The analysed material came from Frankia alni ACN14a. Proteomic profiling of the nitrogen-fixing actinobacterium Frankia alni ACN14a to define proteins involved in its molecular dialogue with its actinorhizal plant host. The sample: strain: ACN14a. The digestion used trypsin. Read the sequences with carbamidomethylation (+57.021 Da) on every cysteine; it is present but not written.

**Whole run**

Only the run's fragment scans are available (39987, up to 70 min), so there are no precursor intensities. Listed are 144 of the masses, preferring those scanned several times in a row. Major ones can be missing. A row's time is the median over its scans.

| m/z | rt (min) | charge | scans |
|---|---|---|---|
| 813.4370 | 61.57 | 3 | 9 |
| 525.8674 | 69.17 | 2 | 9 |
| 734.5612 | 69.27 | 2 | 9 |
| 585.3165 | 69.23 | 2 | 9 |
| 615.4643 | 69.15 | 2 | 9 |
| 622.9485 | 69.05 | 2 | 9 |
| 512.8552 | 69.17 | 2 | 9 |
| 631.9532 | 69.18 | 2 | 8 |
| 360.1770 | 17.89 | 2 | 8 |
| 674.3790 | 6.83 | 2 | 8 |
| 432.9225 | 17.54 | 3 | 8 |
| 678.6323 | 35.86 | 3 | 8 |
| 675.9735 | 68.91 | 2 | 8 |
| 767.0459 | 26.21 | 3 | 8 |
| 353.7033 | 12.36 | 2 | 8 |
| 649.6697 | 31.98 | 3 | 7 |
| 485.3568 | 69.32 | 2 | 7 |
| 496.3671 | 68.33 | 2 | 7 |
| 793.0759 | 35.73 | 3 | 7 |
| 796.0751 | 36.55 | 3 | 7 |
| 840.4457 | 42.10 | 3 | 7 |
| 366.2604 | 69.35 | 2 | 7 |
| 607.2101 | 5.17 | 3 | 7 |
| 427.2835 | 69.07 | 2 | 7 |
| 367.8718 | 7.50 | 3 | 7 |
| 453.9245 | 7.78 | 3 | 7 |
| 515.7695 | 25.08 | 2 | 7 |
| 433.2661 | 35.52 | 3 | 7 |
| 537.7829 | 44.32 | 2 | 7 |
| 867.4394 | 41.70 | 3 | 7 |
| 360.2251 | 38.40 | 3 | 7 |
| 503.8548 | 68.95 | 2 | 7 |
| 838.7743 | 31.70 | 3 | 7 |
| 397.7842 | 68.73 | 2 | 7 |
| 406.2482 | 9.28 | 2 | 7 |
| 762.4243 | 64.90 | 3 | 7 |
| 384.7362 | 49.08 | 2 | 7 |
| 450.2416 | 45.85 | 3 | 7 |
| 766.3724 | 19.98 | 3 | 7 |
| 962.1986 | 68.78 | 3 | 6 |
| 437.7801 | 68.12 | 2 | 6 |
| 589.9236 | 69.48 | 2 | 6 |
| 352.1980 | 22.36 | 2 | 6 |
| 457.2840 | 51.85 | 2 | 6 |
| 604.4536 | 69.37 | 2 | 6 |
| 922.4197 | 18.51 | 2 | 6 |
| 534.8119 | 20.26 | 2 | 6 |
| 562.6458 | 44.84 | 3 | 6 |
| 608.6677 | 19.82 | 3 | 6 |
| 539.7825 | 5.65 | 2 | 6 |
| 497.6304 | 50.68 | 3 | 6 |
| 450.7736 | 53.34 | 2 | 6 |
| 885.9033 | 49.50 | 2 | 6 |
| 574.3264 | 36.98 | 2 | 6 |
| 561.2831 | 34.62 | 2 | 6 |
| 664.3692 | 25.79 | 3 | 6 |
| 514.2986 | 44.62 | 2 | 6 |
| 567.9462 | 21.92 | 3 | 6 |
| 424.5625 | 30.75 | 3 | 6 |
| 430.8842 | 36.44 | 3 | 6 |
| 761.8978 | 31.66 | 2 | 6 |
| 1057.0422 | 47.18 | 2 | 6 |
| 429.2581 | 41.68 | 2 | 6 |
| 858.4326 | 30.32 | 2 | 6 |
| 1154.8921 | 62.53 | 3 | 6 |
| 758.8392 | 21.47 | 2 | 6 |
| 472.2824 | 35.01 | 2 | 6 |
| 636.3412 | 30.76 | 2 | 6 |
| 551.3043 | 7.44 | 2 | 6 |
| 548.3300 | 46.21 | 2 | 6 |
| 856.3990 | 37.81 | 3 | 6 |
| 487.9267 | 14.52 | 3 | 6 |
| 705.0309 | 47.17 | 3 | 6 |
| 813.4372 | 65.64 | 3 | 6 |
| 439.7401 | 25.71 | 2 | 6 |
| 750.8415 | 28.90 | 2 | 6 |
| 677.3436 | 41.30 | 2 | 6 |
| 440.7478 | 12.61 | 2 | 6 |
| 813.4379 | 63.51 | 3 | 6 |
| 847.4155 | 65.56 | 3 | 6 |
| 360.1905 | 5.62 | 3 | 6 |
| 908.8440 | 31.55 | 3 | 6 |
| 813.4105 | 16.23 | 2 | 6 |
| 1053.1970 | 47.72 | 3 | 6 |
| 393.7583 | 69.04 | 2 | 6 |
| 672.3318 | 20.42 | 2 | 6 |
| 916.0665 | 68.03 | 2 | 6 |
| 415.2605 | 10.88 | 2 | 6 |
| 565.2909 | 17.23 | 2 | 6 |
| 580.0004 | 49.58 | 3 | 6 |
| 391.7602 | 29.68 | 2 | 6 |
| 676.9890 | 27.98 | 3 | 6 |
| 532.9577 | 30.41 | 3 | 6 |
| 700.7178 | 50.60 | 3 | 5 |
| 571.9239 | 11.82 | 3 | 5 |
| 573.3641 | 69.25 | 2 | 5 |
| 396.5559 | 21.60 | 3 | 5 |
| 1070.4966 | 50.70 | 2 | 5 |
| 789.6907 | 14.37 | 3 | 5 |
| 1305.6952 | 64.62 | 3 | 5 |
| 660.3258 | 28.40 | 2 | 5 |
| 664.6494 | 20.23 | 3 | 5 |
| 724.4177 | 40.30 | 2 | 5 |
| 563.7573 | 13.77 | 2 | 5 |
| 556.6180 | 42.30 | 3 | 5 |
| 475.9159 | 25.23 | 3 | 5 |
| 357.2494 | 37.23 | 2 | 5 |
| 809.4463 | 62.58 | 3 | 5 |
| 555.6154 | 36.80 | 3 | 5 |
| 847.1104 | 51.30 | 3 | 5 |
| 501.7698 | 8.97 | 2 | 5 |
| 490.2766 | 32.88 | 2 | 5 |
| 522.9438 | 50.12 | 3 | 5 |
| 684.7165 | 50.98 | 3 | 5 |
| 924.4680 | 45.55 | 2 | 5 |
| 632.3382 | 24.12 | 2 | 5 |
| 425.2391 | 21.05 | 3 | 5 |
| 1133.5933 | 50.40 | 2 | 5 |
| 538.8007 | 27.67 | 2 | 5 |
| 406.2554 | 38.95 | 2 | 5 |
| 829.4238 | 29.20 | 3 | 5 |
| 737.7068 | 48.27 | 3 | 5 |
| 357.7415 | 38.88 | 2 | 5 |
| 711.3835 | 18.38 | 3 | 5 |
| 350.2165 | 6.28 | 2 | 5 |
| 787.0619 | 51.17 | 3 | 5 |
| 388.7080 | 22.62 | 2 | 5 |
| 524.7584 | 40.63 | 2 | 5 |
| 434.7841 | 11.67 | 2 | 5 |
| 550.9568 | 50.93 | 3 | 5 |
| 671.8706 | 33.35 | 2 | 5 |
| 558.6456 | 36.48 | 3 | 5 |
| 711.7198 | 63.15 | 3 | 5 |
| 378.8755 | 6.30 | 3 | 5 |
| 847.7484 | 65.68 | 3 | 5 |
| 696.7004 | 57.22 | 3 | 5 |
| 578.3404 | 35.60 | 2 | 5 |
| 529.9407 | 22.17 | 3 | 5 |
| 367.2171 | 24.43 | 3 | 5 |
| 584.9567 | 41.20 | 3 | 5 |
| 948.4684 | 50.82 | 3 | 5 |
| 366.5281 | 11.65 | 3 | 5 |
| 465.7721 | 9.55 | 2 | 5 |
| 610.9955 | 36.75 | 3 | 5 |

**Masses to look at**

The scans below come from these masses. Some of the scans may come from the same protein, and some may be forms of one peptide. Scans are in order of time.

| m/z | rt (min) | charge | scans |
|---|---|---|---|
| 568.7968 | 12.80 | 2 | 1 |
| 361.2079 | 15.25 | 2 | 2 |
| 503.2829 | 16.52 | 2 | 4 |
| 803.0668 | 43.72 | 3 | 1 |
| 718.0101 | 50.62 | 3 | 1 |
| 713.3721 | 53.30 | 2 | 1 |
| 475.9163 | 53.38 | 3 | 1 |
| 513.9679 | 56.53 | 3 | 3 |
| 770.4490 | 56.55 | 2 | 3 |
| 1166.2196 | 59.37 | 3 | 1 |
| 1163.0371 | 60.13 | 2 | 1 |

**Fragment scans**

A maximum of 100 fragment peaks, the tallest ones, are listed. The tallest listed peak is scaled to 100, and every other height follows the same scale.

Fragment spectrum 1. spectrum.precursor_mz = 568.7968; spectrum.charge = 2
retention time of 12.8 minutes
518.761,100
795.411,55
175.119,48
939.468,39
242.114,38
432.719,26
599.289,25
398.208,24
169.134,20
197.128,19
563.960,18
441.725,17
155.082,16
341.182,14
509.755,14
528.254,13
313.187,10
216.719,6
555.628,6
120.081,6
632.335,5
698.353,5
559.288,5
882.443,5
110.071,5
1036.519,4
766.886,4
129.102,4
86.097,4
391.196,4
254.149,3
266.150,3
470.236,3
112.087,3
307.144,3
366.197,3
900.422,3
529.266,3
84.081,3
Proposed sequence: no peptide assigned

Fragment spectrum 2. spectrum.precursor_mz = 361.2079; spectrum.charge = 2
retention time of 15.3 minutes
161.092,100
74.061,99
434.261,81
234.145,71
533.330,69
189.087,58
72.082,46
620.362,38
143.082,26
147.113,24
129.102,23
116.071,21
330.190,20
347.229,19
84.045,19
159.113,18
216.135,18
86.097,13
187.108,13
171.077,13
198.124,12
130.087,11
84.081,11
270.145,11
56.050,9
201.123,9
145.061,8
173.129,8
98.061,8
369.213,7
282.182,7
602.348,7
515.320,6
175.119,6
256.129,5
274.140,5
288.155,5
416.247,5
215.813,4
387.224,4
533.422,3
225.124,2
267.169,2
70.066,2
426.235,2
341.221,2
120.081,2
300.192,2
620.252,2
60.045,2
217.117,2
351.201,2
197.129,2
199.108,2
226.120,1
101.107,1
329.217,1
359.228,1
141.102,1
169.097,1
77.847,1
Proposed sequence: TSVSLSK
How sure: 0.99
Competing matches: none in contention
Protein: Tellurium resistance protein (FRAAL5064, Q0RFN7)
Fragment ions: 60.05 (Imm-S), 72.08 (Imm-V), 74.06 (a1), 84.08 (Imm-K-NH3), 86.10 (Imm-L/I), 101.11 (Imm-K), 129.10 (y1-H2O), 130.09 (y1-NH3), 147.11 (y1), 159.11 (internal SV-CO), 161.09 (a2), 169.10 (internal SV-H2O), 171.08 (b2-H2O), 173.13 (internal SL-CO), 187.11 (internal SV), 189.09 (b2), 201.12 (internal SL), 216.14 (y2-H2O), 217.12 (y2-NH3), 234.15 (y2), 256.13 (internal SVS-H2O), 267.17 (y5²⁺), 270.15 (b3-H2O), 274.14 (internal SVS), 282.18 (internal VSL-H2O), 288.16 (b3), 300.19 (internal VSL), 329.22 (y3-H2O), 347.23 (y3), 387.22 (internal SVSL), 416.25 (y4-H2O), 434.26 (y4), 515.32 (y5-H2O), 533.33 (y5), 602.35 (y6-H2O), 620.36 (y6)

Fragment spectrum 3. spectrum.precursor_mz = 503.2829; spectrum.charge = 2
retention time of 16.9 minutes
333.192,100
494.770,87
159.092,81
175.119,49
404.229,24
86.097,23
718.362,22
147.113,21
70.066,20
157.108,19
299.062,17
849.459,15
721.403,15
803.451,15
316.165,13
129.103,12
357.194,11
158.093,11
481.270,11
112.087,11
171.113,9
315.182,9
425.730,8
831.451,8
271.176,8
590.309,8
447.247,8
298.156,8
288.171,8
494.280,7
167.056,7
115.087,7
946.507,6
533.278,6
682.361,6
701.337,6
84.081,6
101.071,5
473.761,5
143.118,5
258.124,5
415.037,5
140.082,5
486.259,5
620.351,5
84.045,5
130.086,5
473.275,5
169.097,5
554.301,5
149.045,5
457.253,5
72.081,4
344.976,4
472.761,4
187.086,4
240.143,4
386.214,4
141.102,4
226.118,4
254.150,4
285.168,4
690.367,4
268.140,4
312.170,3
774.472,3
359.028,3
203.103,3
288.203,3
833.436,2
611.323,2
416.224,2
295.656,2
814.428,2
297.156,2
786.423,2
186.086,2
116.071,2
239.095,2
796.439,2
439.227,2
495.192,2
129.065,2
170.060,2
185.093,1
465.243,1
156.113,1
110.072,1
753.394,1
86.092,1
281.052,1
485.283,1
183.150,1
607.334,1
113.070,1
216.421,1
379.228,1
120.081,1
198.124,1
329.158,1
Proposed sequence: RQTFGQIR
How sure: 0.99
Competing matches: none in contention
Protein: Tellurium resistance protein (FRAAL5064, Q0RFN7)
Fragment ions: 84.05 (Imm-Q-NH3), 86.10 (Imm-L/I), 101.07 (Imm-Q), 112.09 (Imm-R-NH3), 120.08 (Imm-F), 157.11 (y1-H2O), 158.09 (y1-NH3), 175.12 (y1), 268.14 (b2-NH3), 271.18 (y2-NH3), 285.17 (b2), 288.20 (y2), 295.66 (b5²⁺), 386.21 (b3), 416.22 (b7²⁺), 473.28 (y4), 494.28 (prec-H2O²⁺), 494.77 (prec-NH3²⁺), 533.28 (b4), 590.31 (b5), 620.35 (y5), 690.37 (a6), 701.34 (b6-NH3), 718.36 (b6), 721.40 (y6), 803.45 (a7), 814.43 (b7-NH3), 831.45 (b7), 849.46 (y7)

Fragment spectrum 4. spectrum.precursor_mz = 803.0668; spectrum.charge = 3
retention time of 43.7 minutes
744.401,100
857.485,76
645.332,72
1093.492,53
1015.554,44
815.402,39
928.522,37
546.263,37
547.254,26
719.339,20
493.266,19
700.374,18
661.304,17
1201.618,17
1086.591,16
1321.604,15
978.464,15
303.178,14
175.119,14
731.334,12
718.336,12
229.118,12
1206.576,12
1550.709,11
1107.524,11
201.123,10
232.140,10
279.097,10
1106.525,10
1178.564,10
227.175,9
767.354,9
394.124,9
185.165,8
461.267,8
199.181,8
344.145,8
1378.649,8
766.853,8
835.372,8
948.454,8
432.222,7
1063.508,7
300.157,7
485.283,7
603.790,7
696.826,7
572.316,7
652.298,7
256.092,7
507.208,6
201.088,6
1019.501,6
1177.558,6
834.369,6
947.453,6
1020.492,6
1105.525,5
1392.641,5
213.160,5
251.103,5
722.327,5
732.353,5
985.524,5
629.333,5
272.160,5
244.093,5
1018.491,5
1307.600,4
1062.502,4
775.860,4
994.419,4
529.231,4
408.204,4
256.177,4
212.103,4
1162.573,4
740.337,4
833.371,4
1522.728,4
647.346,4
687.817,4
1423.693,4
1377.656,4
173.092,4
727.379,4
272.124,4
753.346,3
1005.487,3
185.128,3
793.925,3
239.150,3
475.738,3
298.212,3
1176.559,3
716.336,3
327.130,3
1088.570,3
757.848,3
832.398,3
Proposed sequence: VRQTSGADYDLDASAIVVNEAGR
How sure: 0.99
Competing matches: none in contention
Protein: Tellurium resistance protein (FRAAL5064, Q0RFN7)
Fragment ions: 173.09 (internal EA-CO), 175.12 (y1), 185.13 (internal AI), 185.17 (internal IV-CO), 201.09 (internal EA), 201.12 (internal DL-CO), 213.16 (internal IV), 229.12 (internal DL), 232.14 (y2), 239.15 (b2-NH3), 244.09 (internal NE), 251.10 (internal DY-CO), 256.18 (b2), 272.16 (internal SAI), 279.10 (internal DY), 300.16 (internal LDA), 303.18 (y3), 344.15 (internal DLD), 394.12 (internal DYD), 408.20 (b8²⁺), 432.22 (y4), 485.28 (b4), 507.21 (internal DYDL), 546.26 (y5), 547.25 (b10²⁺), 572.32 (b5), 603.79 (b11²⁺), 629.33 (b6), 645.33 (y6), 652.30 (b12-H2O²⁺), 661.30 (b12²⁺), 687.82 (b13-H2O²⁺), 696.83 (b13²⁺), 700.37 (b7), 727.38 (y7-NH3), 731.33 (b14-H2O²⁺), 740.34 (b14²⁺), 744.40 (y7), 766.85 (b15-H2O²⁺), 767.35 (b15-H2O²⁺ isotope), 775.86 (b15²⁺), 815.40 (b8), 832.40 (b16²⁺), 857.49 (y8), 928.52 (y9), 978.46 (b9), 1015.55 (y10), 1086.59 (y11), 1093.49 (b10), 1201.62 (y12), 1206.58 (b11), 1321.60 (b12), 1392.64 (b13), 1550.71 (b15)

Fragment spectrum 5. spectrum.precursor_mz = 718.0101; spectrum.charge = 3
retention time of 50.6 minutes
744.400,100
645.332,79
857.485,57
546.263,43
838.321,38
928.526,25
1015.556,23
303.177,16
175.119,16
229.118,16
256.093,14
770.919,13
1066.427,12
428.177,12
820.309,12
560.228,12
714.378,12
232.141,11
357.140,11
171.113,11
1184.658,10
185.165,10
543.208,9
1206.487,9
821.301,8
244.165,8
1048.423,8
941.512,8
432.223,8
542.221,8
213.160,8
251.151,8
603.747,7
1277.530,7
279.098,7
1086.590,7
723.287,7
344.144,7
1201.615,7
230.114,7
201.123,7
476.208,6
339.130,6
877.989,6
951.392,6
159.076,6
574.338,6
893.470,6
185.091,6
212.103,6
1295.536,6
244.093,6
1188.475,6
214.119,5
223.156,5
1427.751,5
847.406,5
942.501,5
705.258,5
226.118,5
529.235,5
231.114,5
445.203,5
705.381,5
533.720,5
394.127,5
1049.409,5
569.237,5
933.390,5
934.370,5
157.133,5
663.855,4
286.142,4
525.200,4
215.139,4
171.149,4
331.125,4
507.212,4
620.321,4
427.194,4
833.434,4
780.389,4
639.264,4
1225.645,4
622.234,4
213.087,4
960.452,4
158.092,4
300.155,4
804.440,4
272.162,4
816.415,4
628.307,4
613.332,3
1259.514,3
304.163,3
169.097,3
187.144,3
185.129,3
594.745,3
Against scan 4, the neutral mass is about 255.17 Da lighter. Shared peaks include scan 4's y5, y6, y7, y8, y9, y10, y11 and y12. Moved by the same mass: that scan's b4 to 230.11 (b2 here), b7 to 445.20 (b5 here), b8 to 560.23 (b6 here), b9 to 723.29 (b7 here), b10 to 838.32 (b8 here).
Proposed sequence: QTSGADYDLDASAIVVNEAGR
How sure: 0.99
Competing matches: none in contention
Protein: Tellurium resistance protein (FRAAL5064, Q0RFN7)
Fragment ions: 157.13 (internal AI-CO), 158.09 (y1-NH3), 159.08 (internal AS), 175.12 (y1), 185.13 (internal AI), 185.17 (internal IV-CO), 201.12 (internal DL-CO), 212.10 (b2-H2O), 213.09 (b2-NH3), 213.16 (internal IV), 214.12 (internal VN), 229.12 (internal DL), 230.11 (b2), 232.14 (y2), 244.09 (internal NE), 272.16 (internal SAI), 279.10 (internal DY), 300.16 (internal LDA), 303.18 (y3), 331.13 (internal SGAD), 344.14 (internal DLD), 357.14 (b4-NH3), 394.13 (internal DYD), 427.19 (b5-H2O), 428.18 (b5-NH3), 432.22 (y4), 445.20 (b5), 507.21 (internal DYDL), 529.24 (y5-NH3), 542.22 (b6-H2O), 543.21 (b6-NH3), 546.26 (y5), 560.23 (b6), 628.31 (y6-NH3), 645.33 (y6), 723.29 (b7), 744.40 (y7), 820.31 (b8-H2O), 821.30 (b8-NH3), 838.32 (b8), 857.49 (y8), 928.53 (y9), 933.39 (b9-H2O), 934.37 (b9-NH3), 951.39 (b9), 1015.56 (y10), 1048.42 (b10-H2O), 1049.41 (b10-NH3), 1066.43 (b10), 1086.59 (y11), 1201.62 (y12), 1206.49 (b12-H2O), 1277.53 (b13-H2O), 1295.54 (b13)

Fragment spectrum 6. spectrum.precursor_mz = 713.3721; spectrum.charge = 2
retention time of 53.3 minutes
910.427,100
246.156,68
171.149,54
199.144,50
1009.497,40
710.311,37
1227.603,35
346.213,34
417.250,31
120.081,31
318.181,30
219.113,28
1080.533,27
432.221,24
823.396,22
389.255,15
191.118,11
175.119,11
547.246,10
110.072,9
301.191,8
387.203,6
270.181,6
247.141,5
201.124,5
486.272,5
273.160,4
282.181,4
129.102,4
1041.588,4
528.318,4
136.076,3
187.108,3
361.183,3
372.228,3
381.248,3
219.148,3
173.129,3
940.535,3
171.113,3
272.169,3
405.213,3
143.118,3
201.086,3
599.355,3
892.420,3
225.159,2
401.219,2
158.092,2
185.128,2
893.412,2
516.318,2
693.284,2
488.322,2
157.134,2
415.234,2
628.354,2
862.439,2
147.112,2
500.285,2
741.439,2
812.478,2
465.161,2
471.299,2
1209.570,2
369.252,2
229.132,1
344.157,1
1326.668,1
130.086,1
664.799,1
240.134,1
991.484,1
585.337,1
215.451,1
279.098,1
Proposed sequence: VVFAVSIYDADAR
How sure: 0.99
Competing matches: none in contention
Protein: Tellurium resistance protein (FRAAL5064, Q0RFN7)
Fragment ions: 120.08 (Imm-F), 136.08 (Imm-Y), 143.12 (internal AV-CO), 158.09 (y1-NH3), 171.11 (internal AV), 171.15 (a2), 173.13 (internal SI-CO), 175.12 (y1), 187.11 (internal VS), 191.12 (internal FA-CO), 199.14 (b2), 201.12 (internal SI), 219.11 (internal FA), 229.13 (y2-NH3), 246.16 (y2), 279.10 (internal YD), 318.18 (internal VFA), 344.16 (y3-NH3), 346.21 (b3), 361.18 (y3), 389.26 (a4), 405.21 (internal FAVS), 417.25 (b4), 432.22 (y4), 465.16 (internal YDAD), 488.32 (a5), 516.32 (b5), 547.25 (y5), 585.34 (b6-H2O), 693.28 (y6-NH3), 710.31 (y6), 823.40 (y7), 892.42 (y8-H2O), 910.43 (y8), 991.48 (y9-H2O), 1009.50 (y9), 1080.53 (y10), 1227.60 (y11), 1326.67 (y12)

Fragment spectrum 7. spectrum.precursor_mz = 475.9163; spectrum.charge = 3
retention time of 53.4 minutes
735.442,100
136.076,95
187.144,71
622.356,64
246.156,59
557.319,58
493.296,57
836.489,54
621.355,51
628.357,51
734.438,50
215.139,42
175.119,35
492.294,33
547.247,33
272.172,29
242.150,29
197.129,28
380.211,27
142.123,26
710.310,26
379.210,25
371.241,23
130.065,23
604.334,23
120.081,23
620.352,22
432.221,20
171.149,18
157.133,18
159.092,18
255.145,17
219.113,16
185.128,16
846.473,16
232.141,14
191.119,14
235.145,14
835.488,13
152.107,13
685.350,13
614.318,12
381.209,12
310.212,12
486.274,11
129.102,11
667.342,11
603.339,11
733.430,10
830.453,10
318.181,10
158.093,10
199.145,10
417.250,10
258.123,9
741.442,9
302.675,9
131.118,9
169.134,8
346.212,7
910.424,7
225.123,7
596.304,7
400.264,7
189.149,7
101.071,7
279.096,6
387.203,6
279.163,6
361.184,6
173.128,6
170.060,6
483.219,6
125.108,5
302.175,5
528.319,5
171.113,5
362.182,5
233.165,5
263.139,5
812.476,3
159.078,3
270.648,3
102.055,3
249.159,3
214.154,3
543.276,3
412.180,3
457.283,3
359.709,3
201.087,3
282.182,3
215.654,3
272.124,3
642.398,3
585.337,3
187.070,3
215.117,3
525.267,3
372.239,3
The same neutral mass as scan 6, in a different charge state and at about the same time. Shared peaks include scan 6's b4, y1, y2, y3, y4, y5, y6 and y8.
Proposed sequence: VVFAVSIYDADAR
How sure: 0.99
Competing matches: none in contention
Protein: Tellurium resistance protein (FRAAL5064, Q0RFN7)
Fragment ions: 120.08 (Imm-F), 136.08 (Imm-Y), 158.09 (y1-NH3), 171.15 (a2), 175.12 (y1), 199.15 (b2), 246.16 (y2), 318.18 (internal VFA), 346.21 (b3), 361.18 (y3), 417.25 (b4), 432.22 (y4), 547.25 (y5), 585.34 (b6-H2O), 710.31 (y6), 910.42 (y8)

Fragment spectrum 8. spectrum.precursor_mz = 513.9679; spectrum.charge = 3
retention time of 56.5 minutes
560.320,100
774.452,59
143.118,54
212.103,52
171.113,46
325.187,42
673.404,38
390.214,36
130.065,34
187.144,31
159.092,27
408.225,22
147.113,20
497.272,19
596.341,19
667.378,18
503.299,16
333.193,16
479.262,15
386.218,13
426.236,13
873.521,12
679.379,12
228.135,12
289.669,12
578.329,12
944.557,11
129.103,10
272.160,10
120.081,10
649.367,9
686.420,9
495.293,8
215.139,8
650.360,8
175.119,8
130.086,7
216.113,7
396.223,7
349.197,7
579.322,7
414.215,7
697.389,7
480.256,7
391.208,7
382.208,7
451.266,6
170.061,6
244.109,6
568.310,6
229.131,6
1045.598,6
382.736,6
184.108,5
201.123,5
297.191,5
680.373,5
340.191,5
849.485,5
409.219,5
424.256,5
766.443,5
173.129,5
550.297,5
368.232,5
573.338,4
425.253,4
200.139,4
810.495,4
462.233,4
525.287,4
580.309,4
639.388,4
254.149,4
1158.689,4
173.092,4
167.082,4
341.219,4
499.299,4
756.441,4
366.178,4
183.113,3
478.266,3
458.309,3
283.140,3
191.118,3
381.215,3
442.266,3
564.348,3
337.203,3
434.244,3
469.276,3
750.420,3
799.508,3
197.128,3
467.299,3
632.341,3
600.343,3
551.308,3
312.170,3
Proposed sequence: VAPNLTAVTIGLGWK
How sure: 0.99
Competing matches: none in contention
Protein: Tellurium resistance protein (FRAAL5064, Q0RFN7)
Fragment ions: 129.10 (y1-H2O), 130.09 (y1-NH3), 143.12 (a2), 147.11 (y1), 159.09 (Imm-W), 171.11 (b2), 173.09 (internal TA), 173.13 (internal VT-CO), 183.11 (internal VT-H2O), 184.11 (internal PN-CO), 187.14 (internal LT-CO), 197.13 (internal LT-H2O), 200.14 (internal NL-CO), 201.12 (internal VT), 212.10 (internal PN), 215.14 (internal LT), 216.11 (internal GW-CO), 228.14 (internal NL), 244.11 (internal GW), 254.15 (internal TAV-H2O), 272.16 (internal TAV), 283.14 (internal APN), 325.19 (internal PNL), 333.19 (y2), 337.20 (y6²⁺), 341.22 (internal IGLG), 382.21 (b4), 390.21 (y3), 396.22 (internal APNL), 414.22 (internal GLGW), 426.24 (internal PNLT), 467.30 (a5), 478.27 (b5-NH3), 495.29 (b5), 497.27 (internal PNLTA), 503.30 (y4), 560.32 (y5), 578.33 (b6-H2O), 596.34 (b6), 649.37 (b7-H2O), 667.38 (b7), 673.40 (y6), 756.44 (y7-H2O), 766.44 (b8), 774.45 (y7), 849.49 (b9-H2O), 873.52 (y8), 944.56 (y9), 1045.60 (y10), 1158.69 (y11)

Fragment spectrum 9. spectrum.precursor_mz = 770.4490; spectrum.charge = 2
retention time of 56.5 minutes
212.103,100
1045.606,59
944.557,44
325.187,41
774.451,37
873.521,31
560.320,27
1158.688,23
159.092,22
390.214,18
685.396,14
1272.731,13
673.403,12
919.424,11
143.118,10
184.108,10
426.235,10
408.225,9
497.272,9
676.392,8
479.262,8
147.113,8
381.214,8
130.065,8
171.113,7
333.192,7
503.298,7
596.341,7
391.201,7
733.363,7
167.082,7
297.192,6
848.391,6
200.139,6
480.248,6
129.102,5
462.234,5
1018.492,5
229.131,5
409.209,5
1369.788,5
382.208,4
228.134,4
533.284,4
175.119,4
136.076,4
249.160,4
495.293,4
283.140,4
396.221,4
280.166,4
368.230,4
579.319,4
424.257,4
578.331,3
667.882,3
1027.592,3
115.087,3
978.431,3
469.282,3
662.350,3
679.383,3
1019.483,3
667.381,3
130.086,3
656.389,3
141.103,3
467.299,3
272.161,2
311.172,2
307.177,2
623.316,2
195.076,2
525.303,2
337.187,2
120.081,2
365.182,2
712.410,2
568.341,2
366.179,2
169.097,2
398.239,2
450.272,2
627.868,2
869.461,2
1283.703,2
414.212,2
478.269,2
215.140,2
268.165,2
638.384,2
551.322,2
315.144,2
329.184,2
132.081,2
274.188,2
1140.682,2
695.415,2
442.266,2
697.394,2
Same neutral mass as scan 8, at another charge and at about the same time. The peaks in common include that scan's y4, y5, y6, y7, y8, y9, y10 and y11.
Proposed sequence: VAPNLTAVTIGLGWK
How sure: 0.99
Competing matches: none in contention
Protein: Tellurium resistance protein (FRAAL5064, Q0RFN7)
Fragment ions: 129.10 (y1-H2O), 130.09 (y1-NH3), 141.10 (internal AP-CO), 143.12 (a2), 147.11 (y1), 159.09 (Imm-W), 169.10 (internal AP), 171.11 (b2), 184.11 (internal PN-CO), 200.14 (internal NL-CO), 212.10 (internal PN), 215.14 (internal LT), 228.13 (internal NL), 268.17 (b3), 272.16 (internal TAV), 283.14 (internal APN), 311.17 (internal NLT-H2O), 325.19 (internal PNL), 329.18 (internal NLT), 333.19 (y2), 365.18 (b4-NH3), 382.21 (b4), 390.21 (y3), 414.21 (internal GLGW), 426.24 (internal PNLT), 467.30 (a5), 478.27 (b5-NH3), 495.29 (b5), 497.27 (internal PNLTA), 503.30 (y4), 560.32 (y5), 578.33 (b6-H2O), 579.32 (b6-NH3), 596.34 (b6), 627.87 (y12-H2O²⁺), 667.38 (b7), 673.40 (y6), 676.39 (y13-H2O²⁺), 685.40 (y13²⁺), 774.45 (y7), 873.52 (y8), 944.56 (y9), 1027.59 (y10-H2O), 1045.61 (y10), 1140.68 (y11-H2O), 1158.69 (y11), 1272.73 (y12), 1369.79 (y13)
Looks chimeric with: YIGACNLDAWQVADAEWTAR [z=3] - 175.12 (y1), 533.28 (y4), 733.36 (y6), 848.39 (y7), 919.42 (y8), 978.43 (b9), 1018.49 (y9)

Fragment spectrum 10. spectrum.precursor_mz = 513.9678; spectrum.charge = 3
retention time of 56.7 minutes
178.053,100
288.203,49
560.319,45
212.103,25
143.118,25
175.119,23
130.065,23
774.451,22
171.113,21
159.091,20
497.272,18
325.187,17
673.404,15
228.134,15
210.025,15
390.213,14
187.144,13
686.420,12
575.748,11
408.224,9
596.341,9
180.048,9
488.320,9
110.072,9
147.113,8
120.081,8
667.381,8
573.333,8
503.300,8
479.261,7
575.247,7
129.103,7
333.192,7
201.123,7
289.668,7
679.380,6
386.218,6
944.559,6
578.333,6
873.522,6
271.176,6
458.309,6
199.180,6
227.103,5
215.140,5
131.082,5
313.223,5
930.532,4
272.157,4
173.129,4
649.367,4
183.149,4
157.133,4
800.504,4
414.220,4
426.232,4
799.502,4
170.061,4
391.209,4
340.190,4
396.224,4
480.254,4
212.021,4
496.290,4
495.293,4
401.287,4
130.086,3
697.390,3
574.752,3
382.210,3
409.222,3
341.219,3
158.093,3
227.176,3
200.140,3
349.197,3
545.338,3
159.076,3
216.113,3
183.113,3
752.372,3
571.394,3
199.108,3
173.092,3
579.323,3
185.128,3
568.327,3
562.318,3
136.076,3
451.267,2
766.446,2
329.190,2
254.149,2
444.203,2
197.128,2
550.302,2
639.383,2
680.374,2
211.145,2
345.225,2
The same precursor as scan 8 and at about the same time. Shared peaks include that scan's y2, y3, y4, y5, y6, y7, y8 and y9.
Proposed sequence: VAPNLTAVTIGLGWK
How sure: 0.99
Competing matches: none in contention
Protein: Tellurium resistance protein (FRAAL5064, Q0RFN7)
Fragment ions: 129.10 (y1-H2O), 130.09 (y1-NH3), 143.12 (a2), 147.11 (y1), 159.09 (Imm-W), 171.11 (b2), 228.13 (internal GLG), 325.19 (internal PNL), 333.19 (y2), 341.22 (internal IGLG), 382.21 (b4), 390.21 (y3), 396.22 (internal APNL), 426.23 (internal PNLT), 495.29 (b5), 497.27 (internal PNLTA), 503.30 (y4), 560.32 (y5), 578.33 (b6-H2O), 596.34 (b6), 639.38 (a7), 649.37 (b7-H2O), 667.38 (b7), 673.40 (y6), 766.45 (b8), 774.45 (y7), 873.52 (y8), 944.56 (y9)

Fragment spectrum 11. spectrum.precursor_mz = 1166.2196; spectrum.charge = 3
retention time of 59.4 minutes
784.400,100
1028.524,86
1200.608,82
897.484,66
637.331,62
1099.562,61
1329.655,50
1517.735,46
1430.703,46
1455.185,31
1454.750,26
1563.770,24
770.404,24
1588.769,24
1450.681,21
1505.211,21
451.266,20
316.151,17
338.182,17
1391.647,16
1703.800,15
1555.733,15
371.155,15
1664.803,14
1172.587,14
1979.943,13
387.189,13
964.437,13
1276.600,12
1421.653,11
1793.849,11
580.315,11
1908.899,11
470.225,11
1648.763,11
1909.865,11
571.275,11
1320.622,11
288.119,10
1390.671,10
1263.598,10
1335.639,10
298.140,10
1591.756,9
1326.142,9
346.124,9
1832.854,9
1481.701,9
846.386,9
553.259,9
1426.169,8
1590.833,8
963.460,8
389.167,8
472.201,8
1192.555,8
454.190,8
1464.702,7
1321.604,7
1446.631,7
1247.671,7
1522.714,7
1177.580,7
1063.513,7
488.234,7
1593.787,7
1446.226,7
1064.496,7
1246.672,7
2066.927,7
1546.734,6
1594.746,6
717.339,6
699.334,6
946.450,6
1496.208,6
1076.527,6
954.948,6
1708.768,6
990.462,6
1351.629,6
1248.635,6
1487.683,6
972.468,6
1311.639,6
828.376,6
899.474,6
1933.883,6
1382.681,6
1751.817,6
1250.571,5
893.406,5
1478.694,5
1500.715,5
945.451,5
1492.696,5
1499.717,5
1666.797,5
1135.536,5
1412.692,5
Proposed sequence: VTDATTGAEVARYDLTEDASTETAMIFGELYR
How sure: 0.99
Competing matches: none in contention
Protein: Tellurium resistance protein (FRAAL5064, Q0RFN7)
Fragment ions: 288.12 (internal TDA), 298.14 (b3-H2O), 316.15 (b3), 338.18 (y2), 346.12 (internal TED), 387.19 (b4), 389.17 (internal TDAT), 451.27 (y3), 470.23 (b5-H2O), 488.23 (b5), 571.28 (b6-H2O), 580.32 (y4), 637.33 (y5), 699.33 (b8-H2O), 717.34 (b8), 784.40 (y6), 828.38 (b9-H2O), 846.39 (b9), 897.48 (y7), 945.45 (b10), 946.45 (b10 isotope), 954.95 (b18²⁺), 990.46 (b19²⁺), 1028.52 (y8), 1099.56 (y9), 1172.59 (b12), 1200.61 (y10), 1276.60 (y22²⁺), 1311.64 (y11-H2O), 1326.14 (y23²⁺), 1329.66 (y11), 1335.64 (b13), 1390.67 (y24²⁺), 1412.69 (y12-H2O), 1421.65 (b27-H2O²⁺), 1426.17 (y25²⁺), 1430.70 (y12), 1450.68 (b14), 1496.21 (y27-H2O²⁺), 1499.72 (y13-H2O), 1500.72 (y13-NH3), 1505.21 (y27²⁺), 1517.74 (y13), 1546.73 (b15-NH3), 1555.73 (y28²⁺), 1563.77 (b15), 1588.77 (y14), 1648.76 (y30²⁺), 1664.80 (b16), 1703.80 (y15), 1793.85 (b17), 1832.85 (y16), 1908.90 (b18), 1933.88 (y17), 1979.94 (b19), 2066.93 (b20)

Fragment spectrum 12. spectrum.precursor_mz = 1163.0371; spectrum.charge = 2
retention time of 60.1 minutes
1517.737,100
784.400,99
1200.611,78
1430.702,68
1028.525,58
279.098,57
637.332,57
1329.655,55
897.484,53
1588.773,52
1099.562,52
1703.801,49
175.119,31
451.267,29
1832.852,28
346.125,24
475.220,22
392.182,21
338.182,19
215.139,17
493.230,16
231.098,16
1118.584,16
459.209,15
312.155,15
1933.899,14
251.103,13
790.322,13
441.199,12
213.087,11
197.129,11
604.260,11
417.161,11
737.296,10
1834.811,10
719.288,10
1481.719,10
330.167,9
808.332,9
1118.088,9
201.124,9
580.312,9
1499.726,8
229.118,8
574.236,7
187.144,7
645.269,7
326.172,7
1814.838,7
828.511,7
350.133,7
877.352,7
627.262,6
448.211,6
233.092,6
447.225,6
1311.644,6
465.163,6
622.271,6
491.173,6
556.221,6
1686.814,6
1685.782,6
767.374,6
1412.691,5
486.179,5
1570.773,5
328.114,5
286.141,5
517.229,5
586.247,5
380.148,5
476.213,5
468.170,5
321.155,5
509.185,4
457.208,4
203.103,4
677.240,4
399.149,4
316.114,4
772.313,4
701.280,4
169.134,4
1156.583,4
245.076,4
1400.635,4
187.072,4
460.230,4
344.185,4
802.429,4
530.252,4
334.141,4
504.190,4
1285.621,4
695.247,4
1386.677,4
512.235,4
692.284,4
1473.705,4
Against scan 11, the neutral mass is about 1171.58 Da lighter. Shared peaks include that scan's y10, y11, y12, y13, y14, y15, y16 and y17. Moved by the same mass: scan 11's b14 to 279.10 (b2 here), b15 to 392.18 (b3 here), b16 to 493.23 (b4 here), b17 to 622.27 (b5 here).
Proposed sequence: YDLTEDASTETAMIFGELYR
How sure: 0.99
Competing matches: none in contention
Protein: Tellurium resistance protein (FRAAL5064, Q0RFN7)
Fragment ions: 175.12 (y1), 187.07 (internal DA), 187.14 (internal LT-CO), 197.13 (internal LT-H2O), 201.12 (internal DL-CO), 203.10 (internal TE-CO), 213.09 (internal TE-H2O), 215.14 (internal LT), 229.12 (internal DL), 231.10 (internal TE), 245.08 (internal ED), 251.10 (a2), 279.10 (b2), 312.16 (internal DLT-H2O), 316.11 (internal EDA), 321.16 (y2-NH3), 326.17 (internal LTE-H2O), 328.11 (internal TED-H2O), 330.17 (internal DLT), 334.14 (internal FGE), 338.18 (y2), 344.19 (internal LTE), 346.13 (internal TED), 392.18 (b3), 417.16 (internal TEDA), 447.23 (internal IFGE), 451.27 (y3), 459.21 (internal DLTE), 475.22 (b4-H2O), 493.23 (b4), 580.31 (y4), 604.26 (b5-H2O), 622.27 (b5), 637.33 (y5), 719.29 (b6-H2O), 737.30 (b6), 767.37 (y6-NH3), 784.40 (y6), 790.32 (b7-H2O), 808.33 (b7), 877.35 (b8-H2O), 897.48 (y7), 1028.53 (y8), 1099.56 (y9), 1200.61 (y10), 1311.64 (y11-H2O), 1329.66 (y11), 1412.69 (y12-H2O), 1430.70 (y12), 1499.73 (y13-H2O), 1517.74 (y13), 1570.77 (y14-H2O), 1588.77 (y14), 1685.78 (y15-H2O), 1703.80 (y15), 1814.84 (y16-H2O), 1832.85 (y16), 1933.90 (y17)

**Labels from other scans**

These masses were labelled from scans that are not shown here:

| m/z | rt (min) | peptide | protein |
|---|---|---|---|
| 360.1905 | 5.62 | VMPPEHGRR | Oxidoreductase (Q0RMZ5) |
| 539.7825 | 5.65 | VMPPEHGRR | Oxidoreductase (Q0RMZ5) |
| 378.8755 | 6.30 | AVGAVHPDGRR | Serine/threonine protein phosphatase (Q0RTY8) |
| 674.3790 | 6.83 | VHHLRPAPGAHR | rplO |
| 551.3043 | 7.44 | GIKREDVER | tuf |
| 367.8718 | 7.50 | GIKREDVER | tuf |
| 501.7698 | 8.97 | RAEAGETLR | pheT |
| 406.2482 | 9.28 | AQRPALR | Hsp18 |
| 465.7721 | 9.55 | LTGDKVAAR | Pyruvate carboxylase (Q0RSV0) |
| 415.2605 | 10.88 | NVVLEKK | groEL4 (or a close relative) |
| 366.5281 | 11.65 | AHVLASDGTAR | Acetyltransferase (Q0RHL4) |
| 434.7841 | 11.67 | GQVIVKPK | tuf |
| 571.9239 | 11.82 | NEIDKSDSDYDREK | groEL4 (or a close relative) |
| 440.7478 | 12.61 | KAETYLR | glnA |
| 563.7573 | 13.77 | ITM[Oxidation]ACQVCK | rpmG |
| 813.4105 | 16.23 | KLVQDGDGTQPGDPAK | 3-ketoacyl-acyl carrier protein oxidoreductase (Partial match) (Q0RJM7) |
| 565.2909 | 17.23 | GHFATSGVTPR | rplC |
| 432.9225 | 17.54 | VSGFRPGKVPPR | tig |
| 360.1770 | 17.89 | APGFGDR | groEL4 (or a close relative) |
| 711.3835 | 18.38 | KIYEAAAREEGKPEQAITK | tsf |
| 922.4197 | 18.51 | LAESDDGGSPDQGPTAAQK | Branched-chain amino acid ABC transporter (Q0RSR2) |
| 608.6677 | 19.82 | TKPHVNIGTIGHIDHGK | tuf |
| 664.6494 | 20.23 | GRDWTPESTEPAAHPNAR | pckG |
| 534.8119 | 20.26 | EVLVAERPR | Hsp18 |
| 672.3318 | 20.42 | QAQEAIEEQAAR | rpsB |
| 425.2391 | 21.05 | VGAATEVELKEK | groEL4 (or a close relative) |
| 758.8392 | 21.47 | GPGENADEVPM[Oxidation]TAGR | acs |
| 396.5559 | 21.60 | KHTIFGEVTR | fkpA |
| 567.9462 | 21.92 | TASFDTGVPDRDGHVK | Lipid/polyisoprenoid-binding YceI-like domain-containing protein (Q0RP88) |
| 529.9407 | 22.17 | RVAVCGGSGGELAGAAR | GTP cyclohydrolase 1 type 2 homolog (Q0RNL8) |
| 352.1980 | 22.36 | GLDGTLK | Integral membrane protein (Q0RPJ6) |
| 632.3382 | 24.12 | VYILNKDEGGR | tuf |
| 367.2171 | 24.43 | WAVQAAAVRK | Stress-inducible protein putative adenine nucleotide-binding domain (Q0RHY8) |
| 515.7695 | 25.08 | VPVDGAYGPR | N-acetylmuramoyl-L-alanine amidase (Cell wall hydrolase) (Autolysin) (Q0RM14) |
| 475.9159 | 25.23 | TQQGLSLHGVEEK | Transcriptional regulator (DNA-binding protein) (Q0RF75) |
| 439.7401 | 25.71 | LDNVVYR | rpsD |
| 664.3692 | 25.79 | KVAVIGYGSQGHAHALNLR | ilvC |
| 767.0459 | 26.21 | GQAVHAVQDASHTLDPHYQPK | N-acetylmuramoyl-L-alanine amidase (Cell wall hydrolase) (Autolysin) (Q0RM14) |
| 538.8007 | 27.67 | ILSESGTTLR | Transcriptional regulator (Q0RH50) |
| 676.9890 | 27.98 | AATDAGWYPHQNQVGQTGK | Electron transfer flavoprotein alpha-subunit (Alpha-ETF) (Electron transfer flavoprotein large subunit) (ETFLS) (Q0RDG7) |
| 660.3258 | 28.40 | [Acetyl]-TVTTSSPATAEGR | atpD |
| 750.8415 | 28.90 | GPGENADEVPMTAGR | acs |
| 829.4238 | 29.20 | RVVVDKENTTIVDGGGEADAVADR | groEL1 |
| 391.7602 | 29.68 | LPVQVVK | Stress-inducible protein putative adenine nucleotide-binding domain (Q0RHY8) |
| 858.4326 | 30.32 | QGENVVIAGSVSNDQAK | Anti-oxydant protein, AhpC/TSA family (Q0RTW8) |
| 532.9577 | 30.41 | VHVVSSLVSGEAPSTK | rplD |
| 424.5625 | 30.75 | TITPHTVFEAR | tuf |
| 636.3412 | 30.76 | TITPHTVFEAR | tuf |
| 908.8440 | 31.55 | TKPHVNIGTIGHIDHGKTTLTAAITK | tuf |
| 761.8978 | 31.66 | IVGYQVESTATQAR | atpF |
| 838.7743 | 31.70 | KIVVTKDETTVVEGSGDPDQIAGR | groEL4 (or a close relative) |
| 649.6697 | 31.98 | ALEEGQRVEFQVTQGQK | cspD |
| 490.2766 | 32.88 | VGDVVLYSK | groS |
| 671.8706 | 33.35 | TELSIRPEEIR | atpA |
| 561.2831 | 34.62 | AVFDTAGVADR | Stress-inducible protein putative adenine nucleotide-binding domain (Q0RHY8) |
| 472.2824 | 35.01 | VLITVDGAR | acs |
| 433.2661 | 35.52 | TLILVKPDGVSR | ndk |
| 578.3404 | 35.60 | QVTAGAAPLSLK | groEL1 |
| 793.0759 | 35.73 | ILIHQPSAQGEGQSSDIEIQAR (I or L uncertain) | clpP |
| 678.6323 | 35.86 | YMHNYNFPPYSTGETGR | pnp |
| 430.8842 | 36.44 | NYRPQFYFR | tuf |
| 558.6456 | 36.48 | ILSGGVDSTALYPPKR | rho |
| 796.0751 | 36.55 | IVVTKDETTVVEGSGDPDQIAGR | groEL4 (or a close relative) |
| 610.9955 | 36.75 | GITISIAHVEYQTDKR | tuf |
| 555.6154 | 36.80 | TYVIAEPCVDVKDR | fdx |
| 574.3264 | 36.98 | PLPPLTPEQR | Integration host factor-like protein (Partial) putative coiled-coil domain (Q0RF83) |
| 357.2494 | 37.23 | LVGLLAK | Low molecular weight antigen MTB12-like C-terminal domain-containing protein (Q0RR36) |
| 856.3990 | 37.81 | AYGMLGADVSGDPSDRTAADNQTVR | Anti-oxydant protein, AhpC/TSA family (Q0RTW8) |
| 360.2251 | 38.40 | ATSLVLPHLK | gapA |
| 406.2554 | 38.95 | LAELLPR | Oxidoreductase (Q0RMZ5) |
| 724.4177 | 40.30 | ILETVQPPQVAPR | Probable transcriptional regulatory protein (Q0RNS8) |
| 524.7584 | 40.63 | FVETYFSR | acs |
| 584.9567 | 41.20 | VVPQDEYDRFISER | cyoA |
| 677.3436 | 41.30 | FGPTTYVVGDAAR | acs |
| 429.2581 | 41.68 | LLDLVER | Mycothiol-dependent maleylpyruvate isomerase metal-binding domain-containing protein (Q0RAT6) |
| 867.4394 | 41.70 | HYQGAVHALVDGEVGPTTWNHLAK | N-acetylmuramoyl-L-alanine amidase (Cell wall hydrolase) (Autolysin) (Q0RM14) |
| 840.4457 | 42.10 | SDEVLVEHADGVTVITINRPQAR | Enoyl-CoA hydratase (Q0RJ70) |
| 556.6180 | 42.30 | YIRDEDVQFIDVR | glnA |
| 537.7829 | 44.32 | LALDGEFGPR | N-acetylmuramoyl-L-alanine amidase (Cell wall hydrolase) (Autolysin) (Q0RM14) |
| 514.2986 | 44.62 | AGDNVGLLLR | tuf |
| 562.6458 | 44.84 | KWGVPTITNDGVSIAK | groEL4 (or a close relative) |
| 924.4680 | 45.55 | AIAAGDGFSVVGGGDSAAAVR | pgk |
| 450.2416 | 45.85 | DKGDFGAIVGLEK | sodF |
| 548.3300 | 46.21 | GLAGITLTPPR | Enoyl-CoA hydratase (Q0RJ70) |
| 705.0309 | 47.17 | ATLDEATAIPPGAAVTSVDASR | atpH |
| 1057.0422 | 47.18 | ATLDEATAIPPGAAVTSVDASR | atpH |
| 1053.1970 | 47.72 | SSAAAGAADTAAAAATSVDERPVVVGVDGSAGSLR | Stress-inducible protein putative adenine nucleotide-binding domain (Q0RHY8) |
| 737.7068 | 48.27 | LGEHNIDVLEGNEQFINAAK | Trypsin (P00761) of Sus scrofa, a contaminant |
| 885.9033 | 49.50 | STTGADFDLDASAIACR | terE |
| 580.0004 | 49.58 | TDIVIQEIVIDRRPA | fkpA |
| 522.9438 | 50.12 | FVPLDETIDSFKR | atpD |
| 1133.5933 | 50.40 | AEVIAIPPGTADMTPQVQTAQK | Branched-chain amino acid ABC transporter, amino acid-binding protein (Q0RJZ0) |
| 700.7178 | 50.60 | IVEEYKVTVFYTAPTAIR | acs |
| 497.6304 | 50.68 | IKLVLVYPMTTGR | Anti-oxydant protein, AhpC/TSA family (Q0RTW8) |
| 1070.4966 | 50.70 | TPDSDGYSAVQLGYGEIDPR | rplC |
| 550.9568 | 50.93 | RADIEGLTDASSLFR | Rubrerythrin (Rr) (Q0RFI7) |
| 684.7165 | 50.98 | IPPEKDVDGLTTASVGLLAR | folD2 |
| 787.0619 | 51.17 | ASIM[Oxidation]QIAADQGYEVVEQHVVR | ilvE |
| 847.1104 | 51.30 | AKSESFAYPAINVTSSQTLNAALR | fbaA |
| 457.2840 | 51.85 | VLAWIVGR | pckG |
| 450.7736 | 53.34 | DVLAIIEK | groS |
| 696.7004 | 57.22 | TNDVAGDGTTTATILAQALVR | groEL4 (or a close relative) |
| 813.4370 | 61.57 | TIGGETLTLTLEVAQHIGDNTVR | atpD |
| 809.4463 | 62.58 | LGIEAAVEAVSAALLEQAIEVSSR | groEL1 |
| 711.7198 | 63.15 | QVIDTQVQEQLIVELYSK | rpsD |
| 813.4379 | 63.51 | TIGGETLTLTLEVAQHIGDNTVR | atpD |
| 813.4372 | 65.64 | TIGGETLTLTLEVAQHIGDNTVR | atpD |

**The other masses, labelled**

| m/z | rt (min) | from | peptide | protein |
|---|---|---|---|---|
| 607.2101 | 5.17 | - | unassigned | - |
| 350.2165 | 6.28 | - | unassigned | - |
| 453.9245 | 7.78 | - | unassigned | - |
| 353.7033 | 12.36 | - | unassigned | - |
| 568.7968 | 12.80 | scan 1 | unassigned | - |
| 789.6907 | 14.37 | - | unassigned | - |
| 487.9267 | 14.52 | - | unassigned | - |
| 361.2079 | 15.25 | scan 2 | TSVSLSK | Tellurium resistance protein (Q0RFN7) |
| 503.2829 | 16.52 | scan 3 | RQTFGQIR | Tellurium resistance protein (Q0RFN7) |
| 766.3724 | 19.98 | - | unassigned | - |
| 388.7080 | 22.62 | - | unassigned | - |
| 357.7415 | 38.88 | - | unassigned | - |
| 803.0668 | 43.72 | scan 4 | VRQTSGADYDLDASAIVVNEAGR | Tellurium resistance protein (Q0RFN7) |
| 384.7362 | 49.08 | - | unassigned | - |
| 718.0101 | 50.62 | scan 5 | QTSGADYDLDASAIVVNEAGR | Tellurium resistance protein (Q0RFN7) |
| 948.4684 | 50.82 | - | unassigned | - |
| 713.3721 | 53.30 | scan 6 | VVFAVSIYDADAR | Tellurium resistance protein (Q0RFN7) |
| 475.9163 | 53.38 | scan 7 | VVFAVSIYDADAR | Tellurium resistance protein (Q0RFN7) |
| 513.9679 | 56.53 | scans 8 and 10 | VAPNLTAVTIGLGWK | Tellurium resistance protein (Q0RFN7) |
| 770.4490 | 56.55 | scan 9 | VAPNLTAVTIGLGWK | Tellurium resistance protein (Q0RFN7) |
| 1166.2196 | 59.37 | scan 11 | VTDATTGAEVARYDLTEDASTETAMIFGELYR | Tellurium resistance protein (Q0RFN7) |
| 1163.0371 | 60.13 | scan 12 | YDLTEDASTETAMIFGELYR | Tellurium resistance protein (Q0RFN7) |
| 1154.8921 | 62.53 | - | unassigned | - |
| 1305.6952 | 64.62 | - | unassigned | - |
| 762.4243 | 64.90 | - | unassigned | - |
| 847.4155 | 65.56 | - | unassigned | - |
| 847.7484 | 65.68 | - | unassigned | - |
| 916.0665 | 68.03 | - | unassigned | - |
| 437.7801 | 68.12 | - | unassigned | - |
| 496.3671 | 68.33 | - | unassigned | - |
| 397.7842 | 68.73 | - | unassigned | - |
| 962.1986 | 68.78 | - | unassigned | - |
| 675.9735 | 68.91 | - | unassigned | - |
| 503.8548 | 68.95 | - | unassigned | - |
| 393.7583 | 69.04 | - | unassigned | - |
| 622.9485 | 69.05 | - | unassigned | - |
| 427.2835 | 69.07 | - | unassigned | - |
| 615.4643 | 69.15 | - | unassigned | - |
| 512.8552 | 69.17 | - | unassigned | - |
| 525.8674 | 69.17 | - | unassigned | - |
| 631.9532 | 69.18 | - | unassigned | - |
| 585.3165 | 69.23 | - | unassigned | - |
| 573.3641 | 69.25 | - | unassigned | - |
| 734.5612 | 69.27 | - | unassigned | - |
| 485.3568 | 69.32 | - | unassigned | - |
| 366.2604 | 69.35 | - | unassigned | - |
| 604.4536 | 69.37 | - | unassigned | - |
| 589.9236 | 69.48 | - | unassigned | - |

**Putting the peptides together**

- Scans 2, 3, 4, 5, 6, 7, 8, 9, 10, 11 and 12: 8 peptides of Tellurium resistance protein (FRAAL5064, Q0RFN7). These scans cover residues 5-11, 20-57, 109-129 and 135-166 of its 196 residues.